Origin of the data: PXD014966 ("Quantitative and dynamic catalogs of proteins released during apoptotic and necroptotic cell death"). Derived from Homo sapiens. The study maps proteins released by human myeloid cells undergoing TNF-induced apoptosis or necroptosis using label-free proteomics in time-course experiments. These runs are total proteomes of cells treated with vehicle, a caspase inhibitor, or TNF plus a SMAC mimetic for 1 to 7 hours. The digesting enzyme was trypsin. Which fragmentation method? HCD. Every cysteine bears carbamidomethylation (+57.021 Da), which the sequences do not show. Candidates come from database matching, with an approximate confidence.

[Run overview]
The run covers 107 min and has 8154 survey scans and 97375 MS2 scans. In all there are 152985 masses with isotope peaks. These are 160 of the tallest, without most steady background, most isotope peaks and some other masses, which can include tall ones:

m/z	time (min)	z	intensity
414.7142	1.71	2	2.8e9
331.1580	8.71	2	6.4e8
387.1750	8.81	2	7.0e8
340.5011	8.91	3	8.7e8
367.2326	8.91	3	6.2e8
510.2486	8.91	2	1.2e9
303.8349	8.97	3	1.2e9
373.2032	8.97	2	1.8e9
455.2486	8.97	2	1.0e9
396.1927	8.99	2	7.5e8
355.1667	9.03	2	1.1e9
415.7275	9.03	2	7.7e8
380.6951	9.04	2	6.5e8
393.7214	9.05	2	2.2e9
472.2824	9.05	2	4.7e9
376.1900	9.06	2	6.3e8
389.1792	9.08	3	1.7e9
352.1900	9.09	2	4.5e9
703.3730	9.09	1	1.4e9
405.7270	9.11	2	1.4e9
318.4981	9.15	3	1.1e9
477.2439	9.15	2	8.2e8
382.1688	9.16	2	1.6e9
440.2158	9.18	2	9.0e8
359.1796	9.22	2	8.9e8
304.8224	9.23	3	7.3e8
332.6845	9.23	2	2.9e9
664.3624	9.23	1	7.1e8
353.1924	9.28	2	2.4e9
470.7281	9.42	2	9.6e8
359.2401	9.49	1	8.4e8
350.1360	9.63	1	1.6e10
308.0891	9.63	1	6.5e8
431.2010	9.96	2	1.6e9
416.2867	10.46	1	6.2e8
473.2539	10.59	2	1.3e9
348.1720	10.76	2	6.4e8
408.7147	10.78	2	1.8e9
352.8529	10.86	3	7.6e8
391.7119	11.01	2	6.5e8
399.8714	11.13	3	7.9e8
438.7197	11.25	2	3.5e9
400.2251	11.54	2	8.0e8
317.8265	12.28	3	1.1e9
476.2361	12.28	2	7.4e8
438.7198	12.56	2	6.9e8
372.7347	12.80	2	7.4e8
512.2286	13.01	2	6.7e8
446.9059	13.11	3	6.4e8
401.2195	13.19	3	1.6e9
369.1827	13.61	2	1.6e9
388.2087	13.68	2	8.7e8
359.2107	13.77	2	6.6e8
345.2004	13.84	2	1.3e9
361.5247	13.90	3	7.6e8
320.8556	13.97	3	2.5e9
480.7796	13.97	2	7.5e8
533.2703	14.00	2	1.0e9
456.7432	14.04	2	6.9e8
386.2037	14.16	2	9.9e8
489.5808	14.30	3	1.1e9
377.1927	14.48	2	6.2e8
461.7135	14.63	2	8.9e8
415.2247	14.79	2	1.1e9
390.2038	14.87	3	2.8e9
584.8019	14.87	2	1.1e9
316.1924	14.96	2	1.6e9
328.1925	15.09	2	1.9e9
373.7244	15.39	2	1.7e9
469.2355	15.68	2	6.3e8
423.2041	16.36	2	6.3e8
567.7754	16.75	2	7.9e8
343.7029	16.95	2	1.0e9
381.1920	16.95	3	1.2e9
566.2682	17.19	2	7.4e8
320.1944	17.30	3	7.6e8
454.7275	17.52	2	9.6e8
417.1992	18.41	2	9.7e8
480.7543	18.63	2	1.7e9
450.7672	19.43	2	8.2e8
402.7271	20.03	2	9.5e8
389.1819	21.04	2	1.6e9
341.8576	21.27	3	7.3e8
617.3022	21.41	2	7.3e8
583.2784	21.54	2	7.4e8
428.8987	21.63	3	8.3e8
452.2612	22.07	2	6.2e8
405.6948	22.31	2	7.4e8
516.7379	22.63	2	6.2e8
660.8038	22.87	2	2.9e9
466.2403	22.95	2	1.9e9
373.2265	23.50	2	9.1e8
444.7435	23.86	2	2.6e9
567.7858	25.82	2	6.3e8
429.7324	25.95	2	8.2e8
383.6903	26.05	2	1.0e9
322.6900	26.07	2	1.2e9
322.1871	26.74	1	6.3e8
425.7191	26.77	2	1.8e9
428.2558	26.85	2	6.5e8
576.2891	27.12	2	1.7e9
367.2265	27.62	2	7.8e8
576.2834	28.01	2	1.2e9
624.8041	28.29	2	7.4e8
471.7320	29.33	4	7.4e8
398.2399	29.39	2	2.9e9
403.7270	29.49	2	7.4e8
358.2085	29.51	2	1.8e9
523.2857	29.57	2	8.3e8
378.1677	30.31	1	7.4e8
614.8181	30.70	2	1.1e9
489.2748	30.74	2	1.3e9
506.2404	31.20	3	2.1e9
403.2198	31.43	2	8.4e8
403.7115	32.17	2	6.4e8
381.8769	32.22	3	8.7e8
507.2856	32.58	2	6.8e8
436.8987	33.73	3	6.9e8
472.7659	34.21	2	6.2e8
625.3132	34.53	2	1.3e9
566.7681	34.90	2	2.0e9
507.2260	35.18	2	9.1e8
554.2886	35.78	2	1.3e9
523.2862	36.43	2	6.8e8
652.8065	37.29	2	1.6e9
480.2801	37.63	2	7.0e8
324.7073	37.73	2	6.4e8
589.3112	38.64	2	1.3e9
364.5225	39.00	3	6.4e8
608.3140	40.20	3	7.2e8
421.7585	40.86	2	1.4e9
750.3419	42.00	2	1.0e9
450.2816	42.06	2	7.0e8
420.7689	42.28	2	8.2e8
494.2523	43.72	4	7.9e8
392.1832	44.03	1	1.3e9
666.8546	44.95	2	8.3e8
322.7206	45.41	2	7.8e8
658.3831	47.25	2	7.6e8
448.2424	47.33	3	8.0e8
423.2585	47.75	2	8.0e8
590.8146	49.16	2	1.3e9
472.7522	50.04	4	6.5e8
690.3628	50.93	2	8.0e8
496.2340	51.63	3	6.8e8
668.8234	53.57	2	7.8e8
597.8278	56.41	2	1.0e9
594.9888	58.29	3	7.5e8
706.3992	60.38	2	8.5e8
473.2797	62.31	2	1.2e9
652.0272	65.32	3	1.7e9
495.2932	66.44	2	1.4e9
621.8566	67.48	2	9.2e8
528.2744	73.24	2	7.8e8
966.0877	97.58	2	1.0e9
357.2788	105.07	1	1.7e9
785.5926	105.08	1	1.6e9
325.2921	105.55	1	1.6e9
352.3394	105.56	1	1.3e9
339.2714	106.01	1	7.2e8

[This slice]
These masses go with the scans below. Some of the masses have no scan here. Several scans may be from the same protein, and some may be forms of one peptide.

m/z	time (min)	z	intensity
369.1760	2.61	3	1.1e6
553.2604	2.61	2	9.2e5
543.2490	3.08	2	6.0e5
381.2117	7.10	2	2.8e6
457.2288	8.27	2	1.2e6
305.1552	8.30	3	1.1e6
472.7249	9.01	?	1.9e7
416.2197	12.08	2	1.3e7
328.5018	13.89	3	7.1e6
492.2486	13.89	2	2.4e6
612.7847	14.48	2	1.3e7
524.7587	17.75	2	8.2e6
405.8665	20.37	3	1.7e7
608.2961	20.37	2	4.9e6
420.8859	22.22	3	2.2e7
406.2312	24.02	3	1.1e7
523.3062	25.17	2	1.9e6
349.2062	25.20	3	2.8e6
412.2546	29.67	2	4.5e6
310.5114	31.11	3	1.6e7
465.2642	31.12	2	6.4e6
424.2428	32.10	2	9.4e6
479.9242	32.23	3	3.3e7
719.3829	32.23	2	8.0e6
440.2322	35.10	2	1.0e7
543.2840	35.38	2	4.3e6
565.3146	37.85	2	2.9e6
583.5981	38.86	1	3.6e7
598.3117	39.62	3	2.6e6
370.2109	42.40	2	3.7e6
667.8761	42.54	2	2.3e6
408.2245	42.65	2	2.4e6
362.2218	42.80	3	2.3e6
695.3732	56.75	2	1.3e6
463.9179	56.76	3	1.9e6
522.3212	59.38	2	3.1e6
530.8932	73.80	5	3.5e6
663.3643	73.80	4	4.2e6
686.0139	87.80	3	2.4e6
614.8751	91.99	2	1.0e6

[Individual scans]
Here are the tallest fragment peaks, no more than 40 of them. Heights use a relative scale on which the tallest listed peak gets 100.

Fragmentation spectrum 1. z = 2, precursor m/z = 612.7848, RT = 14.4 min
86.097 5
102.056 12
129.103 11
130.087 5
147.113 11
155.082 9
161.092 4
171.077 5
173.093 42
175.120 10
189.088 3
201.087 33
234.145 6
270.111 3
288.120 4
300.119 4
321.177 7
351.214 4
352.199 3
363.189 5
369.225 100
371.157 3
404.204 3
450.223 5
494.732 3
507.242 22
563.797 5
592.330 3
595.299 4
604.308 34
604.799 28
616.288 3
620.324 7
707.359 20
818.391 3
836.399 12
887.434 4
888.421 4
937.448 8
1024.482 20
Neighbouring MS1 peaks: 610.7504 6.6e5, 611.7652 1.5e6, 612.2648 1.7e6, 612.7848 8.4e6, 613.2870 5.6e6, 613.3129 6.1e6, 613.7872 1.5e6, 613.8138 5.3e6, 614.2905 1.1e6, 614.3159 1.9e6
Assignments:
m/z 147.113: y1 +K
m/z 363.189: y3 +SE
m/z 450.223: y4 +S
m/z 507.242: y5 +G
m/z 620.324: y6 +I
m/z 707.359: y7 +S
m/z 836.399: y8 +E
m/z 937.448: y9 +T
m/z 1024.482: y10 +S
m/z 201.087: b2 +AE
m/z 288.120: b3 +S
m/z 129.103: y1-H2O
m/z 130.087: y1-NH3
m/z 818.391: y8-H2O
m/z 270.111: b3-H2O
m/z 371.157: b4-H2O
m/z 173.093: a2
m/z 161.092: int. ST-CO
m/z 171.077: int. ST-H2O
m/z 189.088: int. ST
m/z 86.097: imm(L/I)
m/z 102.056: imm(E)
Rank 1: AESTESIGSSEK
Posterior probability: 99%
Source protein: Regulator of nonsense transcripts 3B (UPF3B, Q9BZI7)

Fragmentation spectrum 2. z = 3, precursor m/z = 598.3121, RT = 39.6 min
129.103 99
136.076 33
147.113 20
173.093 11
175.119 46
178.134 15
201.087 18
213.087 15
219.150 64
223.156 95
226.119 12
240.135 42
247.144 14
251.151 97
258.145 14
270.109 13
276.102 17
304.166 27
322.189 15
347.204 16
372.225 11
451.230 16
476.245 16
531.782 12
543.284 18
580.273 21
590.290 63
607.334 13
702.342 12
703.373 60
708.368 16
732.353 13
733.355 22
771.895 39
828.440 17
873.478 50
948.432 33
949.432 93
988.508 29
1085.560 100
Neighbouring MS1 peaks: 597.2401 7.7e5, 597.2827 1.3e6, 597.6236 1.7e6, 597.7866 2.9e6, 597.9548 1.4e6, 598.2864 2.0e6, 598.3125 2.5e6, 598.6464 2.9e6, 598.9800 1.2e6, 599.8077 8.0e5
Assignments:
m/z 175.119: y1 +R
m/z 347.204: y3 +AT
m/z 476.245: y4 +E
m/z 590.290: y5 +N
m/z 703.373: y6 +I
m/z 873.478: y8 +GL
m/z 988.508: y9 +D
m/z 1085.560: y10 +P
m/z 543.284: y10(2+)
m/z 607.334: y11(2+) +K
m/z 771.895: y14(2+) +AEE
m/z 828.440: y15(2+) +L
m/z 251.151: b2 +HL
m/z 322.189: b3 +A
m/z 451.230: b4 +E
m/z 226.119: b4(2+)
m/z 580.273: b5 +E
m/z 708.368: b6 +K
m/z 223.156: a2
m/z 173.093: int. AT
m/z 201.087: int. AE
m/z 213.087: int. PD
m/z 240.135: int. EK-H2O
m/z 258.145: int. EK
m/z 270.109: int. PDG
Rank 1: HLAEEKPDGLINEATR
Posterior probability: 99%
Source protein: Zinc-regulated GTPase metalloprotein activator 1B (ZNG1B, Q8IUF1)

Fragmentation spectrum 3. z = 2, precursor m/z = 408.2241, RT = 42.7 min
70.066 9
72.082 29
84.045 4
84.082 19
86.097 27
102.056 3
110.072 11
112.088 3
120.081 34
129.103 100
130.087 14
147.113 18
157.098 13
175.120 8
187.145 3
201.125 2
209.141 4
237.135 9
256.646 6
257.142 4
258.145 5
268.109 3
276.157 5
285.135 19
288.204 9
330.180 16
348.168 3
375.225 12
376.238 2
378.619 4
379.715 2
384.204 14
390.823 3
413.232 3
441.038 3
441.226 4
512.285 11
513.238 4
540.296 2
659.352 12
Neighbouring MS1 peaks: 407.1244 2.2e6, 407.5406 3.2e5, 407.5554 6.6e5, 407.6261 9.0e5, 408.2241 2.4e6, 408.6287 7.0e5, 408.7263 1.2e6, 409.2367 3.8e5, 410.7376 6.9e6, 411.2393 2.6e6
Assignments:
m/z 147.113: y1 +K
m/z 276.157: y2 +E
m/z 375.225: y3 +V
m/z 512.285: y4 +H
m/z 256.646: y4(2+)
m/z 659.352: y5 +F
m/z 330.180: y5(2+)
m/z 379.715: y6(2+) +V
m/z 157.098: b2 +GV
m/z 441.226: b4 +FH
m/z 540.296: b5 +V
m/z 130.087: y1-NH3
m/z 258.145: y2-H2O
m/z 129.103: a2
m/z 413.232: a4
m/z 209.141: int. HV-CO
m/z 237.135: int. HV
m/z 257.142: int. FH-CO
m/z 285.135: int. FH
m/z 384.204: int. VFH
m/z 72.082: imm(V)
m/z 84.045: imm(E-H2O)
m/z 84.082: imm(K-NH3)
m/z 102.056: imm(E)
m/z 110.072: imm(H)
m/z 120.081: imm(F)
Rank 1: GVFHVEK
Posterior probability: 99%
Source protein: CD44 antigen (CD44, P16070)

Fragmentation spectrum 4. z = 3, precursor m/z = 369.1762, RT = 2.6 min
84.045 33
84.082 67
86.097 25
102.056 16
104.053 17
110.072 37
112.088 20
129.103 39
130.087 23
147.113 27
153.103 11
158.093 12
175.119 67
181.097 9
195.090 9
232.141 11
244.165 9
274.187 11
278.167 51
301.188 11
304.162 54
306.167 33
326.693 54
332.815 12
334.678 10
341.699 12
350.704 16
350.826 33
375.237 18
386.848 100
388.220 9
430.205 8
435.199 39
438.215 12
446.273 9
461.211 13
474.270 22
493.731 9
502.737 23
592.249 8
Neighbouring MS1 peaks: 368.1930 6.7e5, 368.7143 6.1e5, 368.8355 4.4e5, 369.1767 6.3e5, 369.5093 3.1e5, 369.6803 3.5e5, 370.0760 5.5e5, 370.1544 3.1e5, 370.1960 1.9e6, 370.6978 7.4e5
Assignments:
m/z 147.113: y1 +K
m/z 244.165: y2 +P
m/z 301.188: y3 +G
m/z 388.220: y4 +S
m/z 438.215: y8(2+)
m/z 502.737: y9(2+) +E
m/z 129.103: y1-H2O
m/z 130.087: y1-NH3
m/z 493.731: y9-H2O(2+)
m/z 84.045: imm(E-H2O)
m/z 84.082: imm(K-NH3)
m/z 102.056: imm(E)
m/z 112.088: imm(R-NH3)
Rank 1: TERDESSGPK
Posterior probability: 90%
Source protein: Phosphatidylinositol 3,4,5-trisphosphate 5-phosphatase 1 (INPP5D, Q92835)

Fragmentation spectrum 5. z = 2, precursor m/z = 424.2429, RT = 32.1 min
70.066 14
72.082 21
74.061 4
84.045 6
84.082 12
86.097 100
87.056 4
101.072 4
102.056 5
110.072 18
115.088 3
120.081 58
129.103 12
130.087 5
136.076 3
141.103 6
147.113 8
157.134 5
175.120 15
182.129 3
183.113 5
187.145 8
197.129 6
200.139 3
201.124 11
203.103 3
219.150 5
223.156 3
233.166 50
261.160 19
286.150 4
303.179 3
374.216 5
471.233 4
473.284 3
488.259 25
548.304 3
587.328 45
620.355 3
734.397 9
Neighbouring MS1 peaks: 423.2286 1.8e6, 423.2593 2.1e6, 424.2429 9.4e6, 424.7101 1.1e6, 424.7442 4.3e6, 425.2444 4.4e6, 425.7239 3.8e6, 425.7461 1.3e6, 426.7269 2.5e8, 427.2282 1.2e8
Assignments:
m/z 175.120: y1 +R
m/z 303.179: y2 +Q
m/z 374.216: y3 +A
m/z 488.259: y4 +N
m/z 587.328: y5 +V
m/z 734.397: y6 +F
m/z 261.160: b2 +LF
m/z 286.150: y2-NH3
m/z 471.233: y4-NH3
m/z 233.166: a2
m/z 72.082: imm(V)
m/z 84.045: imm(Q-NH3)
m/z 86.097: imm(L/I)
m/z 87.056: imm(N)
m/z 101.072: imm(Q)
m/z 120.081: imm(F)
Rank 1: LFVNAQR
Posterior probability: 95%
Source protein: Rab3 GTPase-activating protein catalytic subunit (RAB3GAP1, Q15042)

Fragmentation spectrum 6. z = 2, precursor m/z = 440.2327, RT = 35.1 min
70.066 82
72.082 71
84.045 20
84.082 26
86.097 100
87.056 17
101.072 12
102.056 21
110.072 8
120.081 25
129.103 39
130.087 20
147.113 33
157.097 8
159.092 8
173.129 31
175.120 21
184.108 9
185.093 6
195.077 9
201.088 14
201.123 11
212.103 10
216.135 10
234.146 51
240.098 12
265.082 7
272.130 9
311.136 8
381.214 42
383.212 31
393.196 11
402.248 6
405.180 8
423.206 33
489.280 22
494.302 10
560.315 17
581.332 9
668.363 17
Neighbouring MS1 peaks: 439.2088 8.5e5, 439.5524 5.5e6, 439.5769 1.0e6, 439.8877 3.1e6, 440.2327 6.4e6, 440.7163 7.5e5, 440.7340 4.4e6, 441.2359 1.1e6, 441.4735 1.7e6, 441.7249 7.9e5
Assignments:
m/z 147.113: y1 +K
m/z 234.146: y2 +S
m/z 381.214: y3 +F
m/z 494.302: y4 +L
m/z 581.332: y5 +S
m/z 668.363: y6 +S
m/z 383.212: y7(2+) +P
m/z 212.103: b2 +NP
m/z 129.103: y1-H2O
m/z 130.087: y1-NH3
m/z 216.135: y2-H2O
m/z 195.077: b2-NH3
m/z 87.056: a1
m/z 184.108: a2
m/z 157.097: int. PS-CO
m/z 173.129: int. SL-CO
m/z 185.093: int. PS
m/z 201.123: int. SL
m/z 70.066: imm(P)
m/z 84.082: imm(K-NH3)
m/z 86.097: imm(L/I)
m/z 120.081: imm(F)
Rank 1: NPSSLFSK
Posterior probability: 99%
Source protein: ATP-dependent RNA helicase DDX24 (DDX24, Q9GZR7)

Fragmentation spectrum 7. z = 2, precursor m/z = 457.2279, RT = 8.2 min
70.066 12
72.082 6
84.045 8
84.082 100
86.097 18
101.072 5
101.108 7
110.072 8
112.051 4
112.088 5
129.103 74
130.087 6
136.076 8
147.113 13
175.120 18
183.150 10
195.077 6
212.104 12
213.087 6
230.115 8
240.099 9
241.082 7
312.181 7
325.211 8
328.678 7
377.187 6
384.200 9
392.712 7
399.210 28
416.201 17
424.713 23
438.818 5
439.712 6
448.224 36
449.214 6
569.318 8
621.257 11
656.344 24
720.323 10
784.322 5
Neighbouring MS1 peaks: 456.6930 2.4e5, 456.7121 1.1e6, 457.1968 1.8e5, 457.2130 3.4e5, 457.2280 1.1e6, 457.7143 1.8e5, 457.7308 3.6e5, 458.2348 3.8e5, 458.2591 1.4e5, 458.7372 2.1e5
Assignments:
m/z 175.120: y1 +R
m/z 312.181: y2 +H
m/z 399.210: y3 +S
m/z 569.318: y5 +GI
m/z 656.344: y6 +S
m/z 328.678: y6(2+)
m/z 384.200: y7-H2O(2+)
m/z 240.099: b2-H2O
m/z 241.082: b2-NH3
m/z 101.072: a1
m/z 230.115: a2
m/z 448.224: precursor-H2O(2+)
m/z 84.045: imm(E-H2O)
m/z 86.097: imm(L/I)
m/z 110.072: imm(H)
m/z 112.088: imm(R-NH3)
Rank 1: QESGISHR
Posterior probability: 99%
Source protein: Regulator of nonsense transcripts 3B (UPF3B, Q9BZI7)

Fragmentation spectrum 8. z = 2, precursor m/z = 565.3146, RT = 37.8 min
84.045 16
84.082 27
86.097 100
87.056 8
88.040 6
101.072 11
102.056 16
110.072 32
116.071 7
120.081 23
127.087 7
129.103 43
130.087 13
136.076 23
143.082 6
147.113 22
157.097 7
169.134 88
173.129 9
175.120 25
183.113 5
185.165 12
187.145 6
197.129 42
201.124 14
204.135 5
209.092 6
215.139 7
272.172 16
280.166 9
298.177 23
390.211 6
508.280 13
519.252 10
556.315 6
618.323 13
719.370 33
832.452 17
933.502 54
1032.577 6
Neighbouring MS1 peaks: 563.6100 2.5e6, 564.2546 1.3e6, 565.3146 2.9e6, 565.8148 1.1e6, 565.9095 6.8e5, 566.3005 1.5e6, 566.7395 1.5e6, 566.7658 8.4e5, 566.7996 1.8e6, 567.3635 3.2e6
Assignments:
m/z 175.120: y1 +R
m/z 390.211: y3 +QS
m/z 519.252: y4 +E
m/z 618.323: y5 +V
m/z 719.370: y6 +T
m/z 832.452: y7 +L
m/z 933.502: y8 +T
m/z 1032.577: y9 +V
m/z 197.129: b2 +PV
m/z 298.177: b3 +T
m/z 508.280: y9-NH3(2+)
m/z 280.166: b3-H2O
m/z 169.134: a2
m/z 556.315: precursor-H2O(2+)
m/z 173.129: int. VT-CO
m/z 183.113: int. VT-H2O
m/z 187.145: int. TL-CO
m/z 201.124: int. VT
m/z 215.139: int. TL
m/z 84.045: imm(E-H2O)
m/z 86.097: imm(L/I)
m/z 101.072: imm(Q)
m/z 102.056: imm(E)
Rank 1: PVTLTVEQSR
Posterior probability: 99%
Source protein: Transmembrane 9 superfamily member 4 (TM9SF4, Q92544)

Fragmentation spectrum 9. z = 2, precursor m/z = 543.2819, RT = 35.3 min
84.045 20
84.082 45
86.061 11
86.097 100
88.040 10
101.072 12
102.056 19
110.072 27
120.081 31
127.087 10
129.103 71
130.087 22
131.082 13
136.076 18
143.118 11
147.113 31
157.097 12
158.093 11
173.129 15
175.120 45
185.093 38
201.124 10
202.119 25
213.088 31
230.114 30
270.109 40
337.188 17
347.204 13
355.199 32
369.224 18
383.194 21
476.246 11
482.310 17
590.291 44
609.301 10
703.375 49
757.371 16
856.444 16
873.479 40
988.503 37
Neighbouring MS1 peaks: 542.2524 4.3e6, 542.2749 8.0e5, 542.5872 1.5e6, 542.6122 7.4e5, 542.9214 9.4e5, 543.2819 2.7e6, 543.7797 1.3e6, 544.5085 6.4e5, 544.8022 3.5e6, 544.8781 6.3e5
Compared with scan 2, this peptide measures about 707.37 Da lighter. Shared peaks include scan 2's y1, y3, y4, y5, y6, y8 and y9.
Assignments:
m/z 175.120: y1 +R
m/z 347.204: y3 +AT
m/z 476.246: y4 +E
m/z 590.291: y5 +N
m/z 703.375: y6 +I
m/z 873.479: y8 +GL
m/z 988.503: y9 +D
m/z 213.088: b2 +PD
m/z 270.109: b3 +G
m/z 383.194: b4 +L
m/z 158.093: y1-NH3
m/z 856.444: y8-NH3
m/z 185.093: a2
m/z 355.199: a4
m/z 84.045: imm(E-H2O)
m/z 86.097: imm(L/I)
m/z 88.040: imm(D)
m/z 102.056: imm(E)
Rank 1: PDGLINEATR
Posterior probability: 99%
Source protein: Zinc-regulated GTPase metalloprotein activator 1B (ZNG1B, Q8IUF1) (or a close relative)

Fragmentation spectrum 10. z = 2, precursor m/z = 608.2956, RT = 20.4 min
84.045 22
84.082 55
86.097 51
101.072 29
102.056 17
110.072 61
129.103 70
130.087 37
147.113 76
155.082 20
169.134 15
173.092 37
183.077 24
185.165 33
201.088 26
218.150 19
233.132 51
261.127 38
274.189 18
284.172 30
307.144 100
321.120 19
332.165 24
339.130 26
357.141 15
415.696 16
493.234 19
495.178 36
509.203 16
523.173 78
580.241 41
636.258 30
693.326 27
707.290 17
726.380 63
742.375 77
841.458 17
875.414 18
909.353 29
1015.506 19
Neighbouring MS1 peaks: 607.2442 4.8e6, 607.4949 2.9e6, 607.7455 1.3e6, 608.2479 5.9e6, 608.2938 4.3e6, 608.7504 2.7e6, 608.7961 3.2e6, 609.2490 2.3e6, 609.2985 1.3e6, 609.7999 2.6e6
Assignments:
m/z 147.113: y1 +K
m/z 284.172: y2 +H
m/z 742.375: y6
m/z 1015.506: y9 +SSV
m/z 201.088: b2 +EA
m/z 129.103: y1-H2O
m/z 130.087: y1-NH3
m/z 183.077: b2-H2O
m/z 357.141: b4-H2O
m/z 102.056: a1
m/z 173.092: a2
m/z 84.045: imm(E-H2O)
m/z 84.082: imm(K-NH3)
m/z 86.097: imm(L/I)
m/z 110.072: imm(H)
Rank 1: EASSVSEELHK
Posterior probability: 99%
Source protein: Alpha-ketoglutarate-dependent dioxygenase FTO (FTO, Q9C0B1)

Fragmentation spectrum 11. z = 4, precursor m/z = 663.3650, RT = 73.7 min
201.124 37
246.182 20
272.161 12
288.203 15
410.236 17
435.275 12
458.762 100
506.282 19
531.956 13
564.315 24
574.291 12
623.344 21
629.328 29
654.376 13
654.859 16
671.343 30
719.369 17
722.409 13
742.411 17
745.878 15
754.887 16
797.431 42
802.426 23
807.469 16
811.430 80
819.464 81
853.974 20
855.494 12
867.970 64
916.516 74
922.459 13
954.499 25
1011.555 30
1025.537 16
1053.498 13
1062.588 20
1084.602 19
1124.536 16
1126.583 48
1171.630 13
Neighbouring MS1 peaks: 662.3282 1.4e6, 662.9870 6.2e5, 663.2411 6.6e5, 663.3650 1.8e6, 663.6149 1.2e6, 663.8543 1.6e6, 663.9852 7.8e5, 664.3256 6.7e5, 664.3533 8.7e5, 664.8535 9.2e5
Assignments:
m/z 246.182: y2 +VK
m/z 623.344: y5 +TFE
m/z 722.409: y6 +V
m/z 819.464: y7 +P
m/z 410.236: y7(2+)
m/z 916.516: y8 +P
m/z 458.762: y8(2+)
m/z 435.275: b4
m/z 564.315: b5 +E
m/z 754.887: b14(2+)
m/z 811.430: b15(2+) +L
m/z 867.970: b16(2+) +I
m/z 802.426: b22(3+)
m/z 745.878: b14-H2O(2+)
m/z 574.291: int. PVTFE
m/z 671.343: int. PPVTFE
Rank 1: ALLHEGPESPHRPSLIPPVTFEVK
Posterior probability: 90%
Source protein: Phosphatidylinositol 3,4,5-trisphosphate 5-phosphatase 1 (INPP5D, Q92835)
Probably mixed in: TVTAM[Oxidation]DVVYALK, charge 2, m/z 663.85; its peaks: b2 201.124, y7 807.469, y8 954.499, y9 1025.537, y10 1126.583

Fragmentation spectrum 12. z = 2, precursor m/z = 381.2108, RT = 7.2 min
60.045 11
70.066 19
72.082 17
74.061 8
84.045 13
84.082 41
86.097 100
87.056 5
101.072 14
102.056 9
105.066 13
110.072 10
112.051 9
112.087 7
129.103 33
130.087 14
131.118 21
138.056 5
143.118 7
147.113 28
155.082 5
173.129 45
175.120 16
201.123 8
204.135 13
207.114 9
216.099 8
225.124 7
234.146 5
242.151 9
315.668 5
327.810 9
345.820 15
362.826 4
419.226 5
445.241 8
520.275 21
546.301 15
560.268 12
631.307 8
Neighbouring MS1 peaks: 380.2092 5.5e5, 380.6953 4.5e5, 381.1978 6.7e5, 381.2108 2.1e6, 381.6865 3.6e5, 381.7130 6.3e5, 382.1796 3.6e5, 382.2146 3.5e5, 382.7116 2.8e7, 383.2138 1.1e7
Assignments:
m/z 147.113: y1 +K
m/z 204.135: y2 +G
m/z 419.226: y4 +SQ
m/z 520.275: y5 +T
m/z 242.151: b2 +LQ
m/z 129.103: y1-H2O
m/z 130.087: y1-NH3
m/z 631.307: y6-NH3
m/z 315.668: y6-H2O(2+)
m/z 225.124: b2-NH3
m/z 60.045: imm(S)
m/z 74.061: imm(T)
m/z 84.045: imm(Q-NH3)
m/z 84.082: imm(K-NH3)
m/z 86.097: imm(L/I)
m/z 101.072: imm(Q)
Rank 1: LQTSQGK
Posterior probability: 95%
Source protein: Phosphatidylinositol 3,4,5-trisphosphate 5-phosphatase 1 (INPP5D, Q92835)

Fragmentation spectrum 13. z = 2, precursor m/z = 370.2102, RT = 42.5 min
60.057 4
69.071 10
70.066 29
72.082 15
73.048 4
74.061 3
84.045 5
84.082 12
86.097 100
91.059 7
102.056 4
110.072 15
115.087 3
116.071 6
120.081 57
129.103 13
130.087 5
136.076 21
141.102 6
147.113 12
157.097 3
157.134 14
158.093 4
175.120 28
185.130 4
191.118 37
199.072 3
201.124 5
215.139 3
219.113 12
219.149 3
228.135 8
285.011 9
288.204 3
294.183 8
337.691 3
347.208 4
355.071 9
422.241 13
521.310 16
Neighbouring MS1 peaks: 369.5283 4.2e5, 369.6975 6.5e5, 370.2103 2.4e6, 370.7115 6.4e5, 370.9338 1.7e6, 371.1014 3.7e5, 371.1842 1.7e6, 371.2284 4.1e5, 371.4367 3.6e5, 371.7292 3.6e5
Assignments:
m/z 147.113: y1 +K
m/z 294.183: y2 +F
m/z 422.241: y4 +GA
m/z 521.310: y5 +V
m/z 219.113: b2 +AF
m/z 129.103: y1-H2O
m/z 130.087: y1-NH3
m/z 347.208: y3-H2O
m/z 191.118: a2
m/z 228.135: int. VGA
m/z 72.082: imm(V)
m/z 84.082: imm(K-NH3)
m/z 120.081: imm(F)
Rank 1: AFVGAFK
Posterior probability: 95%
Source protein: Neurobeachin-like protein 2 (NBEAL2, Q6ZNJ1)

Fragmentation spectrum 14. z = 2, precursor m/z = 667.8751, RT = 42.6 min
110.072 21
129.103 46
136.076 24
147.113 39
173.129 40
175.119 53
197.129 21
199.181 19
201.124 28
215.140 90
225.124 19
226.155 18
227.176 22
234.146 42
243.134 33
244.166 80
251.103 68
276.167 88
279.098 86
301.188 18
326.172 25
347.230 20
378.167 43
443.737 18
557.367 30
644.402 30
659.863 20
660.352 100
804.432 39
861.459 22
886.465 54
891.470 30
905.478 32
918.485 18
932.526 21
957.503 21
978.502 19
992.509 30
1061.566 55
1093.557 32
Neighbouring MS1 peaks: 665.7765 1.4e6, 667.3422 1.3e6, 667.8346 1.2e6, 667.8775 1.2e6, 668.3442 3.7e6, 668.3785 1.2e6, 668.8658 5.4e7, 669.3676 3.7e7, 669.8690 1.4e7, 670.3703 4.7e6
Assignments:
m/z 147.113: y1 +K
m/z 244.166: y2 +P
m/z 227.176: b2 +LL
m/z 978.502: b9
m/z 129.103: y1-H2O
m/z 226.155: y2-H2O
m/z 199.181: a2
m/z 110.072: imm(H)
Rank 1: LLLNHASDNIPK
Posterior probability: 70%
Other contenders: ILDVMYSRLPK - 20%
Source protein: DNA replication complex GINS protein PSF2 (GINS2, Q9Y248), if the peptide is right

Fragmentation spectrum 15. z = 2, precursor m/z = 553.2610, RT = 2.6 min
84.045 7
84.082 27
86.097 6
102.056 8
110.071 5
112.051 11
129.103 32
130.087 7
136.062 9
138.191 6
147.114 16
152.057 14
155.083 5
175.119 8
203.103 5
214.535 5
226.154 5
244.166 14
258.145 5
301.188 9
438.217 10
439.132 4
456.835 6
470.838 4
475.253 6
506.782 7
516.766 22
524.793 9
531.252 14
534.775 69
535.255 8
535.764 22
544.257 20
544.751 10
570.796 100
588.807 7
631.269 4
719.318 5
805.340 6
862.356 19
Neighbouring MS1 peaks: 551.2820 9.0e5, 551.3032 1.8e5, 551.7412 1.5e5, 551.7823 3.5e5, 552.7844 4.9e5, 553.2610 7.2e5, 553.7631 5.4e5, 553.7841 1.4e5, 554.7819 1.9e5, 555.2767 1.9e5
The same neutral mass as scan 4, in a different charge state and at about the same time. Shared peaks include scan 4's y1, y2, y3 and y8(2+).
Assignments:
m/z 147.114: y1 +K
m/z 244.166: y2 +P
m/z 301.188: y3 +G
m/z 475.253: y5 +SS
m/z 719.318: y7 +DE
m/z 438.217: y8(2+) +R
m/z 631.269: b5
m/z 805.340: b7 +SS
m/z 862.356: b8 +G
m/z 129.103: y1-H2O
m/z 130.087: y1-NH3
m/z 226.154: y2-H2O
m/z 203.103: a2
m/z 544.257: precursor-H2O(2+)
m/z 544.751: precursor-NH3(2+)
m/z 84.045: imm(E-H2O)
m/z 84.082: imm(K-NH3)
m/z 102.056: imm(E)
Rank 1: TERDESSGPK
Posterior probability: 99%
Source protein: Phosphatidylinositol 3,4,5-trisphosphate 5-phosphatase 1 (INPP5D, Q92835)

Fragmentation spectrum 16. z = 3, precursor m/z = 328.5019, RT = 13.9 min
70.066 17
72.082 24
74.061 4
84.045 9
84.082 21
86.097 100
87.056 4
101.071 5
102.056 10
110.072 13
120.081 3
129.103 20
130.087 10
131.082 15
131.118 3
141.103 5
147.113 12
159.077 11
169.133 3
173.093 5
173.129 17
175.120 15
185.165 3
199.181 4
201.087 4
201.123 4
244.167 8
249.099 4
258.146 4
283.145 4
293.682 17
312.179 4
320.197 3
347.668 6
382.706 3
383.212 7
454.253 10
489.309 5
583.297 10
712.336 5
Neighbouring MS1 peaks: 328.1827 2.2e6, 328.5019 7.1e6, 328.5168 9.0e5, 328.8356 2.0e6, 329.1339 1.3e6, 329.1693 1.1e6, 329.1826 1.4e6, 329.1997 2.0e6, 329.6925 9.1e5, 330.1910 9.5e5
Assignments:
m/z 175.120: y1 +R
m/z 312.179: y2 +H
m/z 383.212: y3 +A
m/z 454.253: y4 +A
m/z 583.297: y5 +E
m/z 712.336: y6 +E
m/z 201.123: b2 +LS
m/z 283.145: y5-H2O(2+)
m/z 347.668: y6-H2O(2+)
m/z 173.129: a2
m/z 244.167: a3
m/z 131.082: int. SA-CO
m/z 159.077: int. SA
m/z 173.093: int. AE-CO
m/z 201.087: int. AE
m/z 84.045: imm(E-H2O)
m/z 86.097: imm(L/I)
m/z 102.056: imm(E)
m/z 110.072: imm(H)
Rank 1: LSAEEAAHR
Posterior probability: 99%
Source protein: Neurobeachin-like protein 2 (NBEAL2, Q6ZNJ1)

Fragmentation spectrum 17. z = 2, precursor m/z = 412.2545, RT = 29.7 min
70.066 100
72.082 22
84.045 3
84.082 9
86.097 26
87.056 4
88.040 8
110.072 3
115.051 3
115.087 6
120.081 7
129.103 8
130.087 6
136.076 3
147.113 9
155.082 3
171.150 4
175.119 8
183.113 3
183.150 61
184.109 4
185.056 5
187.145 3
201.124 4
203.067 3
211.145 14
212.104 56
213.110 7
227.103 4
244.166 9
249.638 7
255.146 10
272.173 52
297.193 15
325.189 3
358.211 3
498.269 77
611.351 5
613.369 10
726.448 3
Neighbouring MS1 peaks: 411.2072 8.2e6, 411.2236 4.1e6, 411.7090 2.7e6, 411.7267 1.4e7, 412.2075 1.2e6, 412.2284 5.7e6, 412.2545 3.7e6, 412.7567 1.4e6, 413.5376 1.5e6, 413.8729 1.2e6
Assignments:
m/z 147.113: y1 +K
m/z 244.166: y2 +P
m/z 358.211: y3 +N
m/z 613.369: y6 +GVV
m/z 726.448: y7 +I
m/z 211.145: b2 +PI
m/z 129.103: y1-H2O
m/z 130.087: y1-NH3
m/z 183.150: a2
m/z 184.109: int. NP-CO
m/z 212.104: int. NP
m/z 70.066: imm(P)
m/z 72.082: imm(V)
m/z 84.082: imm(K-NH3)
m/z 86.097: imm(L/I)
m/z 87.056: imm(N)
Rank 1: PIGVVNPK
Posterior probability: 70%
Source protein: Neurobeachin-like protein 2 (NBEAL2, Q6ZNJ1), if the peptide is right

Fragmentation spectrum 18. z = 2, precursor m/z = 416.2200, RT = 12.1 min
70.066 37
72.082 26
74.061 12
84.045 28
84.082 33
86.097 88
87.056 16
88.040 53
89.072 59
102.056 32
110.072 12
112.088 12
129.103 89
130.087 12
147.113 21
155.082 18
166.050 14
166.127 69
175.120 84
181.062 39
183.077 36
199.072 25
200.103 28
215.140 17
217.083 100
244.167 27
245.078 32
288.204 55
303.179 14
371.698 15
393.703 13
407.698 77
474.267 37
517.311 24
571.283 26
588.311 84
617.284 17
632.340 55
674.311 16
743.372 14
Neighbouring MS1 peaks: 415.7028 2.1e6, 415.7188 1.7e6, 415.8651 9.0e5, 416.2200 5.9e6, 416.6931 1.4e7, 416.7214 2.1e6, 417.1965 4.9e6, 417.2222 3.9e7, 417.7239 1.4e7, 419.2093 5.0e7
Assignments:
m/z 175.120: y1 +R
m/z 303.179: y2 +Q
m/z 517.311: y4 +TL
m/z 632.340: y5 +D
m/z 200.103: b2 +AQ
m/z 743.372: y6-NH3
m/z 371.698: y6-H2O(2+)
m/z 183.077: b2-NH3
m/z 74.061: imm(T)
m/z 84.045: imm(Q-NH3)
m/z 86.097: imm(L/I)
m/z 88.040: imm(D)
m/z 112.088: imm(R-NH3)
Rank 1: AQDTLQR
Posterior probability: 90%
Source protein: CCAAT/enhancer-binding protein gamma (CEBPG, P53567)

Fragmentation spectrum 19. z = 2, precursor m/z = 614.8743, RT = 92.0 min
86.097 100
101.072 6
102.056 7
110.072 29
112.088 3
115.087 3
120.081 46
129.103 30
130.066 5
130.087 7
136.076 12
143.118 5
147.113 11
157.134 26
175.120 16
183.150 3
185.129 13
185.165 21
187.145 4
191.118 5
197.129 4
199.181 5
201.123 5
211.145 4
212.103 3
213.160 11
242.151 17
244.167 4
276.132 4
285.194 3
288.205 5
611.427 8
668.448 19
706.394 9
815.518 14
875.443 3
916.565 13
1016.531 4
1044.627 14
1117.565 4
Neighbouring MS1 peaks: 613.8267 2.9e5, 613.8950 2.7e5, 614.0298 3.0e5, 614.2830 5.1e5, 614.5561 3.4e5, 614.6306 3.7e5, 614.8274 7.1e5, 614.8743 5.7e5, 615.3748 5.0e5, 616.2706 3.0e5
Assignments:
m/z 175.120: y1 +R
m/z 288.205: y2 +L
m/z 611.427: y5 +PLL
m/z 668.448: y6 +G
m/z 815.518: y7 +F
m/z 916.565: y8 +T
m/z 1044.627: y10 +GA
m/z 185.129: b2 +AL
m/z 242.151: b3 +G
m/z 157.134: a2
m/z 183.150: int. PL-CO
m/z 211.145: int. PL
m/z 86.097: imm(L/I)
m/z 112.088: imm(R-NH3)
m/z 120.081: imm(F)
Rank 1: ALGATFGPLLLR
Posterior probability: 99%
Source protein: Phosphatidylinositol 3-kinase regulatory subunit beta (PIK3R2, O00459)

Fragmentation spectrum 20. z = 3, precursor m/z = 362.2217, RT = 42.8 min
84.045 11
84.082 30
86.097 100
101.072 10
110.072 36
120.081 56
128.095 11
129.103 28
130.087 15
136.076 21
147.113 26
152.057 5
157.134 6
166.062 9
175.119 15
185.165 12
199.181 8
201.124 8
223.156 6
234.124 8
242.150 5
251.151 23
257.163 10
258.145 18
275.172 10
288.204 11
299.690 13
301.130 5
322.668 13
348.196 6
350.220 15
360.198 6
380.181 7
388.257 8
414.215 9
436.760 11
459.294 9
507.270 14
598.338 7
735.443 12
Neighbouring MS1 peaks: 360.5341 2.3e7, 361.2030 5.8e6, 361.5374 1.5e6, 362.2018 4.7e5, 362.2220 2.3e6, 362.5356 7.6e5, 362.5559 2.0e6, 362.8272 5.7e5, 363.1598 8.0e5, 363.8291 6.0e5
Assignments:
m/z 147.113: y1 +K
m/z 275.172: y2 +Q
m/z 388.257: y3 +I
m/z 459.294: y4 +A
m/z 735.443: y6 +YL
m/z 350.220: b3 +VLH
m/z 129.103: y1-H2O
m/z 130.087: y1-NH3
m/z 257.163: y2-H2O
m/z 258.145: y2-NH3
m/z 185.165: a2
m/z 223.156: int. LH-CO
m/z 242.150: int. IQ
m/z 251.151: int. LH
m/z 301.130: int. HY
m/z 348.196: int. YLA
m/z 414.215: int. LHY
m/z 84.045: imm(Q-NH3)
m/z 84.082: imm(K-NH3)
m/z 86.097: imm(L/I)
m/z 101.072: imm(Q)
m/z 110.072: imm(H)
m/z 136.076: imm(Y)
Rank 1: VLHYLAIQK
Posterior probability: 99%
Source protein: Rab3 GTPase-activating protein catalytic subunit (RAB3GAP1, Q15042)

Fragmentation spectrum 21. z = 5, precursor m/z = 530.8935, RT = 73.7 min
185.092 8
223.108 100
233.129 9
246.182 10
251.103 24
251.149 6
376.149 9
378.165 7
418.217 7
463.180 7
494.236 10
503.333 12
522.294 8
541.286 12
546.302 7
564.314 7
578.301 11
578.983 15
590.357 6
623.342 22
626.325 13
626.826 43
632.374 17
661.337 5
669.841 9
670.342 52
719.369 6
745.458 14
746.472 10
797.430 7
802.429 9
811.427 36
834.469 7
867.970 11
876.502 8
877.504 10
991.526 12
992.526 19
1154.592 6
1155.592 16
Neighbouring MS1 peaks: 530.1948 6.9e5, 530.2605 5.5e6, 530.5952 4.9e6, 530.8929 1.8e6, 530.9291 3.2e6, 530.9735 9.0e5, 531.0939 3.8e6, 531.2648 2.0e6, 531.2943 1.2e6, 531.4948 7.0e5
Same neutral mass as scan 11, in a different charge state and at about the same time. The peaks in common include that scan's b5, b15(2+), b16(2+), b22(3+), y2 and y5.
Assignments:
m/z 246.182: y2 +VK
m/z 522.294: y4 +FE
m/z 623.342: y5 +T
m/z 564.314: b5
m/z 811.427: b15(2+)
m/z 541.286: b15(3+)
m/z 867.970: b16(2+) +I
m/z 578.983: b16(3+)
m/z 802.429: b22(3+)
m/z 546.302: b5-H2O
m/z 378.165: int. TFE
Rank 1: ALLHEGPESPHRPSLIPPVTFEVK
Posterior probability: 90%
Source protein: Phosphatidylinositol 3,4,5-trisphosphate 5-phosphatase 1 (INPP5D, Q92835)
Probably mixed in: SYSPYDMLESIRK, charge 3, m/z 530.26; its peaks: b2 251.103, y4 503.333, y5 632.374, y6 745.458, y7 876.502, y8 991.526, y9 1154.592

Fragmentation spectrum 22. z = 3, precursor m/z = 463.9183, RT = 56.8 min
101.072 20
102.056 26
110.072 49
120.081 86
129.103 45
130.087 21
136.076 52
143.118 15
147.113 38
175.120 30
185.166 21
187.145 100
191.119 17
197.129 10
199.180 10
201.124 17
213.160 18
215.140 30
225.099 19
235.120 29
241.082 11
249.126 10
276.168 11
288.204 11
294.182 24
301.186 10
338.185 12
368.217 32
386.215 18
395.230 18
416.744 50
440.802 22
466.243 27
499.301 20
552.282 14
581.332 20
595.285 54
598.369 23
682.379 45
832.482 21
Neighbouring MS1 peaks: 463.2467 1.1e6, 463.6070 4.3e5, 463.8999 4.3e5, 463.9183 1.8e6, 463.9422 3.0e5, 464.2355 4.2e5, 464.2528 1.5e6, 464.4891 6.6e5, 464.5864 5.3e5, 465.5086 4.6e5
Assignments:
m/z 147.113: y1 +K
m/z 294.182: y2 +F
m/z 395.230: y3 +T
m/z 581.332: y5 +SV
m/z 682.379: y6 +T
m/z 225.099: b2 +HS
m/z 338.185: b3 +L
m/z 466.243: b4 +Q
m/z 595.285: b5 +E
m/z 129.103: y1-H2O
m/z 130.087: y1-NH3
m/z 101.072: imm(Q)
m/z 102.056: imm(E)
m/z 110.072: imm(H)
m/z 120.081: imm(F)
Rank 1: HSLQEITSVTFK
Posterior probability: 99%
Source protein: Phosphatidylinositol 3,4,5-trisphosphate 5-phosphatase 1 (INPP5D, Q92835)
Probably mixed in: TLIVEPHVIPNR, charge 3, m/z 463.27; its peaks: y1 175.120, b2 215.140, y3 386.215, y4 499.301, y5 598.369, y7 832.482

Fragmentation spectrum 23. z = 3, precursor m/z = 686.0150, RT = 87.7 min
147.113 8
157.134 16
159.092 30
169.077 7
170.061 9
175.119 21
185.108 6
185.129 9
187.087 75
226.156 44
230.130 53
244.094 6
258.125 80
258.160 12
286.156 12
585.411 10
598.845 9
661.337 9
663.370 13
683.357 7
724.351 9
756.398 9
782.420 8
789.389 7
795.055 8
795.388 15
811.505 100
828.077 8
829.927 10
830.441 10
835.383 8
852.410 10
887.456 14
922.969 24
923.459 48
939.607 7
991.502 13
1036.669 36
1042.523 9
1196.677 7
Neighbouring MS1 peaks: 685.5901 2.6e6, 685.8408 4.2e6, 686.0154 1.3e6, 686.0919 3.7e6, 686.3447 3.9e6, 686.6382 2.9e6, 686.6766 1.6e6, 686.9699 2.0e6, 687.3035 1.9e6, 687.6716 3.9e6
Assignments:
m/z 147.113: y1 +K
m/z 724.351: y6
m/z 852.410: y7 +Q
m/z 923.459: y8 +A
m/z 185.129: b2 +AI
m/z 835.383: y7-NH3
m/z 157.134: a2
Rank 1: AIQDYLSTQLAQDSEFVK
Posterior probability: 90%
Source protein: Phosphatidylinositol 3,4,5-trisphosphate 5-phosphatase 1 (INPP5D, Q92835)

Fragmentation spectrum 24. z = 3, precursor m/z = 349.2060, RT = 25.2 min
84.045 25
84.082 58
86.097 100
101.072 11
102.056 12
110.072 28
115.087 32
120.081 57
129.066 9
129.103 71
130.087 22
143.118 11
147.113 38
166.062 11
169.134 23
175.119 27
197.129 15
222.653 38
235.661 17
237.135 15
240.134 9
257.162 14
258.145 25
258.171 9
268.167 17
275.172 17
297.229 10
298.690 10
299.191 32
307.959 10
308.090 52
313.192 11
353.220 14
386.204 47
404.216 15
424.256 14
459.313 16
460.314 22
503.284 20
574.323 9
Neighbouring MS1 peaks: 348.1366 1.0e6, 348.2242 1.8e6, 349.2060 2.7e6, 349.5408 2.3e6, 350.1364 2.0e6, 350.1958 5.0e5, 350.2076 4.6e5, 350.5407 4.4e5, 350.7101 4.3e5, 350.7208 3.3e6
Assignments:
m/z 147.113: y1 +K
m/z 275.172: y2 +Q
m/z 404.216: y3 +E
m/z 503.284: y4 +V
m/z 574.323: y5 +A
m/z 129.103: y1-H2O
m/z 130.087: y1-NH3
m/z 257.162: y2-H2O
m/z 258.145: y2-NH3
m/z 386.204: y3-H2O
m/z 313.192: b6-NH3(2+)
m/z 268.167: int. PVA
m/z 84.045: imm(E-H2O)
m/z 84.082: imm(K-NH3)
m/z 101.072: imm(Q)
m/z 102.056: imm(E)
m/z 120.081: imm(F)
Rank 1: FKPVAVEQK
Posterior probability: 99%
Source protein: Spindle and kinetochore-associated protein 2 (SKA2, Q8WVK7)

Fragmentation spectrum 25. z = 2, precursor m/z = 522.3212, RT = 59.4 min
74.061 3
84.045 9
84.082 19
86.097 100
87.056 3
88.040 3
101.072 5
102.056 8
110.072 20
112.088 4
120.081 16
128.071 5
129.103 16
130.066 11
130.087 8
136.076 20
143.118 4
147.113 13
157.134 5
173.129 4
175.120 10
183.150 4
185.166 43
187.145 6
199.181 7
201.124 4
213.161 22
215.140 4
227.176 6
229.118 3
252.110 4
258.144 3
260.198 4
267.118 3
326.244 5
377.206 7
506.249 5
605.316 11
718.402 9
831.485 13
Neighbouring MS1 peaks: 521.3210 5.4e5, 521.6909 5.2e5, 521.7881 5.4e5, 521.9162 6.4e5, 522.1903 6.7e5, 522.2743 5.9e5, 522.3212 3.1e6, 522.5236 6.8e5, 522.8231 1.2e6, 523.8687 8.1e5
Assignments:
m/z 147.113: y1 +K
m/z 377.206: y3 +TE
m/z 506.249: y4 +E
m/z 605.316: y5 +V
m/z 718.402: y6 +L
m/z 831.485: y7 +I
m/z 213.161: b2 +LV
m/z 326.244: b3 +I
m/z 129.103: y1-H2O
m/z 130.087: y1-NH3
m/z 258.144: y2-H2O
m/z 185.166: a2
m/z 199.181: int. IL-CO
m/z 201.124: int. VE-CO
m/z 227.176: int. IL
m/z 229.118: int. VE
m/z 74.061: imm(T)
m/z 84.045: imm(E-H2O)
m/z 84.082: imm(K-NH3)
m/z 86.097: imm(L/I)
m/z 102.056: imm(E)
Rank 1: LVILVETEK
Posterior probability: 99%
Source protein: Phosphatidylinositol 3,4,5-trisphosphate 5-phosphatase 1 (INPP5D, Q92835)

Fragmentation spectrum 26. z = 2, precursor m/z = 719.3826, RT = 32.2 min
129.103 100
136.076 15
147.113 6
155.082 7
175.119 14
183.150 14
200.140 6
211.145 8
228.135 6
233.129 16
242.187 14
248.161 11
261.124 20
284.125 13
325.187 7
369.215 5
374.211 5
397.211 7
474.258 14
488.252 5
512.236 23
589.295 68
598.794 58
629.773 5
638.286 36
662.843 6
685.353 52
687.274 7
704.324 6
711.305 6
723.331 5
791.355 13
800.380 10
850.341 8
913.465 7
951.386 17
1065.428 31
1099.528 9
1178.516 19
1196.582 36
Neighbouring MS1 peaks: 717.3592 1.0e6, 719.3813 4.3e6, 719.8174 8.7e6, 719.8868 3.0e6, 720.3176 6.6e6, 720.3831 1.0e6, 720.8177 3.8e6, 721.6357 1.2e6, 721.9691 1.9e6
Assignments:
m/z 147.113: y1 +K
m/z 248.161: y2 +T
m/z 474.258: y4 +PE
m/z 685.353: y6 +PN
m/z 800.380: y7 +D
m/z 913.465: y8 +I
m/z 1099.528: y10 +GE
m/z 1196.582: y11 +P
m/z 598.794: y11(2+)
m/z 662.843: y12(2+) +K
m/z 242.187: b2 +LK
m/z 129.103: y1-H2O
m/z 284.125: int. PGE
m/z 397.211: int. PGEI
m/z 512.236: int. PGEID
Rank 1: LKPGEIDPNPETK
Posterior probability: 99%
Source protein: Cell division cycle 5-like protein (CDC5L, Q99459)

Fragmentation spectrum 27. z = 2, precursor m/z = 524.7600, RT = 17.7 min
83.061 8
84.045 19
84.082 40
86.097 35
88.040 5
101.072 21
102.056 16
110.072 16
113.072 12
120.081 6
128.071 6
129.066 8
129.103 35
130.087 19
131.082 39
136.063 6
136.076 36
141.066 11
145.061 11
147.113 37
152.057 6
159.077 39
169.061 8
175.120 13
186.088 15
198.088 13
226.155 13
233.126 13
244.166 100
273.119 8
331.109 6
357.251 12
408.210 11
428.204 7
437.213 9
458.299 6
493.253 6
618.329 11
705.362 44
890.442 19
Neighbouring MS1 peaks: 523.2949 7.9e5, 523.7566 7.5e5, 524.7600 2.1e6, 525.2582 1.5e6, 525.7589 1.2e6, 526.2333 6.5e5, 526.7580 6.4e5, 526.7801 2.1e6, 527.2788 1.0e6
Assignments:
m/z 147.113: y1 +K
m/z 244.166: y2 +P
m/z 357.251: y3 +L
m/z 458.299: y4 +T
m/z 618.329: y5 +C
m/z 705.362: y6 +S
m/z 890.442: y8 +GQ
m/z 159.077: b2 +AS
m/z 129.103: y1-H2O
m/z 130.087: y1-NH3
m/z 226.155: y2-H2O
m/z 408.210: y7-H2O(2+)
m/z 437.213: y8-NH3(2+)
m/z 141.066: b2-H2O
m/z 198.088: b3-H2O
m/z 131.082: a2
m/z 145.061: int. SG
m/z 186.088: int. GQ
m/z 273.119: int. SGQ
m/z 84.045: imm(Q-NH3)
m/z 84.082: imm(K-NH3)
m/z 86.097: imm(L/I)
m/z 101.072: imm(Q)
Rank 1: ASGQSCTLPK
Posterior probability: 99%
Source protein: Regulator of nonsense transcripts 3B (UPF3B, Q9BZI7)

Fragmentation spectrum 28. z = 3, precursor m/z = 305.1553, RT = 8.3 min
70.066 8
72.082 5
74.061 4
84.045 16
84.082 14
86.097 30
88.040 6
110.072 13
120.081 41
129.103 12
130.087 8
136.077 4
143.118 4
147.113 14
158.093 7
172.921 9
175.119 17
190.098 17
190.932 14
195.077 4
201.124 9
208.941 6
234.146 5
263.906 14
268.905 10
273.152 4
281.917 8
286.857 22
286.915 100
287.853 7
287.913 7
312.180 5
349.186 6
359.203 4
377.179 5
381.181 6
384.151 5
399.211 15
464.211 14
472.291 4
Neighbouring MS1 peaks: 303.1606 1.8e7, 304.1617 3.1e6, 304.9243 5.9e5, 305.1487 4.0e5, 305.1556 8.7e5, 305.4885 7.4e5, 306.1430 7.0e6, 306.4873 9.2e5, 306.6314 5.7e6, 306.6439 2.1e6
The same neutral mass as scan 7, in a different charge state and at about the same time. Recurring here: that scan's y1, y2 and y3.
Assignments:
m/z 175.119: y1 +R
m/z 312.180: y2 +H
m/z 399.211: y3 +S
m/z 158.093: y1-NH3
m/z 384.151: b4-H2O
m/z 84.045: imm(E-H2O)
m/z 86.097: imm(L/I)
m/z 110.072: imm(H)
Rank 1: QESGISHR
Posterior probability: 90%
Source protein: Regulator of nonsense transcripts 3B (UPF3B, Q9BZI7)

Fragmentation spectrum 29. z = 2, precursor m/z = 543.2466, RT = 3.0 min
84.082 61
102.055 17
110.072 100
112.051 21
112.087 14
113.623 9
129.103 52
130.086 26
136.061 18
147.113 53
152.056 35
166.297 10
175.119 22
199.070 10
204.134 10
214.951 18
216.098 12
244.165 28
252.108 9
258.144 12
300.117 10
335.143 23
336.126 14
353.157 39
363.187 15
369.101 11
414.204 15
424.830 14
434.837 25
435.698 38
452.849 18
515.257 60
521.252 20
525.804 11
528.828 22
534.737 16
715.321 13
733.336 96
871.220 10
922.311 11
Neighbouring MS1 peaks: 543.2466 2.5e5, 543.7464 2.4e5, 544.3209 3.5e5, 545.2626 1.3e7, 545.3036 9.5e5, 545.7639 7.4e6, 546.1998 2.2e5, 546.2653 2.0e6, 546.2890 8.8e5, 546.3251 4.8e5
Assignments:
m/z 147.113: y1 +K
m/z 363.187: y3 +SE
m/z 521.252: y5 +SA
m/z 733.336: y7 +PD
m/z 435.698: y8(2+) +H
m/z 216.098: b2 +TN
m/z 353.157: b3 +H
m/z 129.103: y1-H2O
m/z 130.086: y1-NH3
m/z 258.144: y2-H2O
m/z 715.321: y7-H2O
m/z 199.070: b2-NH3
m/z 335.143: b3-H2O
m/z 336.126: b3-NH3
m/z 534.737: precursor-NH3(2+)
m/z 252.108: int. NH
m/z 300.117: int. PDS
m/z 84.082: imm(K-NH3)
m/z 102.055: imm(E)
m/z 110.072: imm(H)
Rank 1: TNHPDSASEK
Posterior probability: 99%
Source protein: Spindle and kinetochore-associated protein 2 (SKA2, Q8WVK7)

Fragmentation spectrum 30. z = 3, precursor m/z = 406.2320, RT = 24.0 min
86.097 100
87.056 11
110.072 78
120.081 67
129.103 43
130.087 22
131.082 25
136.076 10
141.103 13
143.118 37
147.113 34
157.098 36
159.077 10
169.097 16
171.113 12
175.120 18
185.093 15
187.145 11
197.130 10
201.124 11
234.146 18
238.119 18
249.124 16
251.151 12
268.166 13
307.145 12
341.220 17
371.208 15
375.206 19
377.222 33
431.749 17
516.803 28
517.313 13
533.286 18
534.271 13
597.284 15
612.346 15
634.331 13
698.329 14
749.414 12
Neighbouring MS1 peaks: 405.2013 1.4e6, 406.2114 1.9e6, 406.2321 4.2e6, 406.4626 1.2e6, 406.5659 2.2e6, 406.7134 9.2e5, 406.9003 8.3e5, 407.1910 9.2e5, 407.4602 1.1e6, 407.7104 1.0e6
Assignments:
m/z 147.113: y1 +K
m/z 234.146: y2 +S
m/z 371.208: y3 +H
m/z 612.346: y5 +LQ
m/z 749.414: y6 +H
m/z 375.206: y6(2+)
m/z 431.749: y7(2+) +L
m/z 516.803: y9(2+) +AV
m/z 377.222: y10(3+) +P
m/z 185.093: b2 +SP
m/z 129.103: y1-H2O
m/z 130.087: y1-NH3
m/z 238.119: b3-H2O
m/z 157.098: a2
m/z 141.103: int. PA-CO
m/z 143.118: int. AV-CO
m/z 169.097: int. PA
m/z 171.113: int. AV
m/z 251.151: int. LH
m/z 268.166: int. PAV
m/z 86.097: imm(L/I)
m/z 110.072: imm(H)
Rank 1: SPAVLHLQHSK
Posterior probability: 99%
Source protein: Phosphatidylinositol 3,4,5-trisphosphate 5-phosphatase 1 (INPP5D, Q92835)

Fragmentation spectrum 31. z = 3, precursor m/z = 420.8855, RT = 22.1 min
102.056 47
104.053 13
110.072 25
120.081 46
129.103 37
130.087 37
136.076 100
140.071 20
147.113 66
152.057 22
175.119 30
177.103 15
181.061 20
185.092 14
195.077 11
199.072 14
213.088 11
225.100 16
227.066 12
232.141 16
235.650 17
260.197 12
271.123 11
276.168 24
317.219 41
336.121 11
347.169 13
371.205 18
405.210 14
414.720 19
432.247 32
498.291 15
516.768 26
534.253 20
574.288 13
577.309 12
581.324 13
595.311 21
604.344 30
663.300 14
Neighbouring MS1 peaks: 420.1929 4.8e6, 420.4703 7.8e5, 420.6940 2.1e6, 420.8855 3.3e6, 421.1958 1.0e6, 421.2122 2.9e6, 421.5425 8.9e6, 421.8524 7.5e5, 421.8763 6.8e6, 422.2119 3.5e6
Assignments:
m/z 175.119: y1 +R
m/z 516.768: y9(2+)
m/z 574.288: y10(2+) +D
m/z 102.056: imm(E)
Rank 1: LDINTLTGEER
Posterior probability: 65%
Source protein: Chromodomain-helicase-DNA-binding protein 7 (CHD7, Q9P2D1), if the peptide is right

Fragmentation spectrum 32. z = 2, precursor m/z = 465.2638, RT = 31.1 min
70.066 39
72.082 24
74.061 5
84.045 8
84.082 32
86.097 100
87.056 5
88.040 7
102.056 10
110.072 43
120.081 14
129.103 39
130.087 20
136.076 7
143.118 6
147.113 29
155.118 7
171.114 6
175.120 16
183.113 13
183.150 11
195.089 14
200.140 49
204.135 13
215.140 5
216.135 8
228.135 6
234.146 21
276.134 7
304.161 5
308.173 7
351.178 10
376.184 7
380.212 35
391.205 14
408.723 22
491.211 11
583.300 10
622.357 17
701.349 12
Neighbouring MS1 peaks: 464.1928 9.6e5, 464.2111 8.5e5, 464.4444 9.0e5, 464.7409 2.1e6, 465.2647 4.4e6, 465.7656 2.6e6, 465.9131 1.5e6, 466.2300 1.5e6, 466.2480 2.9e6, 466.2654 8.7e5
Assignments:
m/z 147.113: y1 +K
m/z 234.146: y2 +S
m/z 622.357: y6
m/z 380.212: y7(2+) +H
m/z 408.723: y8(2+) +G
m/z 171.114: b2 +IG
m/z 308.173: b3 +H
m/z 583.300: b6 +GFA
m/z 129.103: y1-H2O
m/z 130.087: y1-NH3
m/z 216.135: y2-H2O
m/z 143.118: a2
m/z 195.089: int. GH
m/z 276.134: int. GFA
m/z 84.082: imm(K-NH3)
m/z 86.097: imm(L/I)
m/z 110.072: imm(H)
m/z 120.081: imm(F)
Rank 1: IGHGFALSK
Posterior probability: 99%
Source protein: Adenosine deaminase 2 (ADA2, Q9NZK5)

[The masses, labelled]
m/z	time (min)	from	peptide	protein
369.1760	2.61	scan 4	TERDESSGPK	INPP5D
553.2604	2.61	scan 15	TERDESSGPK	INPP5D
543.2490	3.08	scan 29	TNHPDSASEK	SKA2
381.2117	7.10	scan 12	LQTSQGK	INPP5D
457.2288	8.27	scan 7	QESGISHR	UPF3B
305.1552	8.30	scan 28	QESGISHR	UPF3B
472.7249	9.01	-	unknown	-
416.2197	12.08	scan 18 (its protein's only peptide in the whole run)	AQDTLQR	CEBPG (rests on one peptide)
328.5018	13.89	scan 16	LSAEEAAHR	NBEAL2
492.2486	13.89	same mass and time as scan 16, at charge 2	LSAEEAAHR	NBEAL2
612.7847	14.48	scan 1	AESTESIGSSEK	UPF3B
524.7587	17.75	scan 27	ASGQSCTLPK	UPF3B
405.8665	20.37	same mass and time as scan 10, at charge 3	EASSVSEELHK	FTO
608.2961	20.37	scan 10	EASSVSEELHK	FTO
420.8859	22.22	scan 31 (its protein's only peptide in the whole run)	LDINTLTGEER (uncertain)	CHD7, if the peptide is right (rests on one peptide)
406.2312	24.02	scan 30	SPAVLHLQHSK	INPP5D
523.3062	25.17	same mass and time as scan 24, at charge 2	FKPVAVEQK	SKA2
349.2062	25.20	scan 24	FKPVAVEQK	SKA2
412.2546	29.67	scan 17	PIGVVNPK (uncertain)	NBEAL2, if the peptide is right
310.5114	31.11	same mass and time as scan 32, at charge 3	IGHGFALSK	ADA2
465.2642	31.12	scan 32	IGHGFALSK	ADA2
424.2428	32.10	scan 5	LFVNAQR	RAB3GAP1
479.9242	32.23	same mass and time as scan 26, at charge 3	LKPGEIDPNPETK	CDC5L
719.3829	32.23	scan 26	LKPGEIDPNPETK	CDC5L
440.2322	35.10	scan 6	NPSSLFSK	DDX24
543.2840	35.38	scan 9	PDGLINEATR	ZNG1B (or a close relative)
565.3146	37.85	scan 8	PVTLTVEQSR	TM9SF4
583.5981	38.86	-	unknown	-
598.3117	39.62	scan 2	HLAEEKPDGLINEATR	ZNG1B
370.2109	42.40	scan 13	AFVGAFK	NBEAL2
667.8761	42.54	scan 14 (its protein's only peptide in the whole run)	LLLNHASDNIPK (uncertain)	GINS2, if the peptide is right (rests on one peptide)
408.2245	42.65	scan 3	GVFHVEK	CD44
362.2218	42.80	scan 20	VLHYLAIQK	RAB3GAP1
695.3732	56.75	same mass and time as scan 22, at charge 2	HSLQEITSVTFK	INPP5D
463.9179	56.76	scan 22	HSLQEITSVTFK	INPP5D
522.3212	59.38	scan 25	LVILVETEK	INPP5D
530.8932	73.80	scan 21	ALLHEGPESPHRPSLIPPVTFEVK	INPP5D
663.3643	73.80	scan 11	ALLHEGPESPHRPSLIPPVTFEVK	INPP5D
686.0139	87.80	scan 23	AIQDYLSTQLAQDSEFVK	INPP5D
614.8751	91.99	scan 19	ALGATFGPLLLR	PIK3R2

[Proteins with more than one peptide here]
- Scans 1, 7, 27 and 28: 3 peptides of Regulator of nonsense transcripts 3B (UPF3B, Q9BZI7). These scans cover residues 314-323, 407-418 and 470-477 of its 483 residues.
- Scans 2 and 9: 2 peptides of Zinc-regulated GTPase metalloprotein activator 1B (ZNG1B, Q8IUF1). These scans cover residues 177-192 of its 395 residues. 1 of the peptides could also come from a close relative.
- Scans 4, 11, 12, 15, 21, 22, 23, 25 and 30: 7 peptides of Phosphatidylinositol 3,4,5-trisphosphate 5-phosphatase 1 (INPP5D, Q92835). These scans cover residues 183-200, 281-304, 357-365, 467-478, 853-859, 870-879 and 1147-1157 of its 1189 residues.
- Scans 5 and 20: 2 peptides of Rab3 GTPase-activating protein catalytic subunit (RAB3GAP1, Q15042). These scans cover residues 764-772 and 897-903 of its 981 residues.
- Scans 13 and 16: 2 peptides of Neurobeachin-like protein 2 (NBEAL2, Q6ZNJ1). These scans cover residues 29-35 and 2346-2354 of its 2754 residues. Scan 17 may belong here too.
- Scans 24 and 29: 2 peptides of Spindle and kinetochore-associated protein 2 (SKA2, Q8WVK7). These scans cover residues 32-41 and 64-72 of its 121 residues.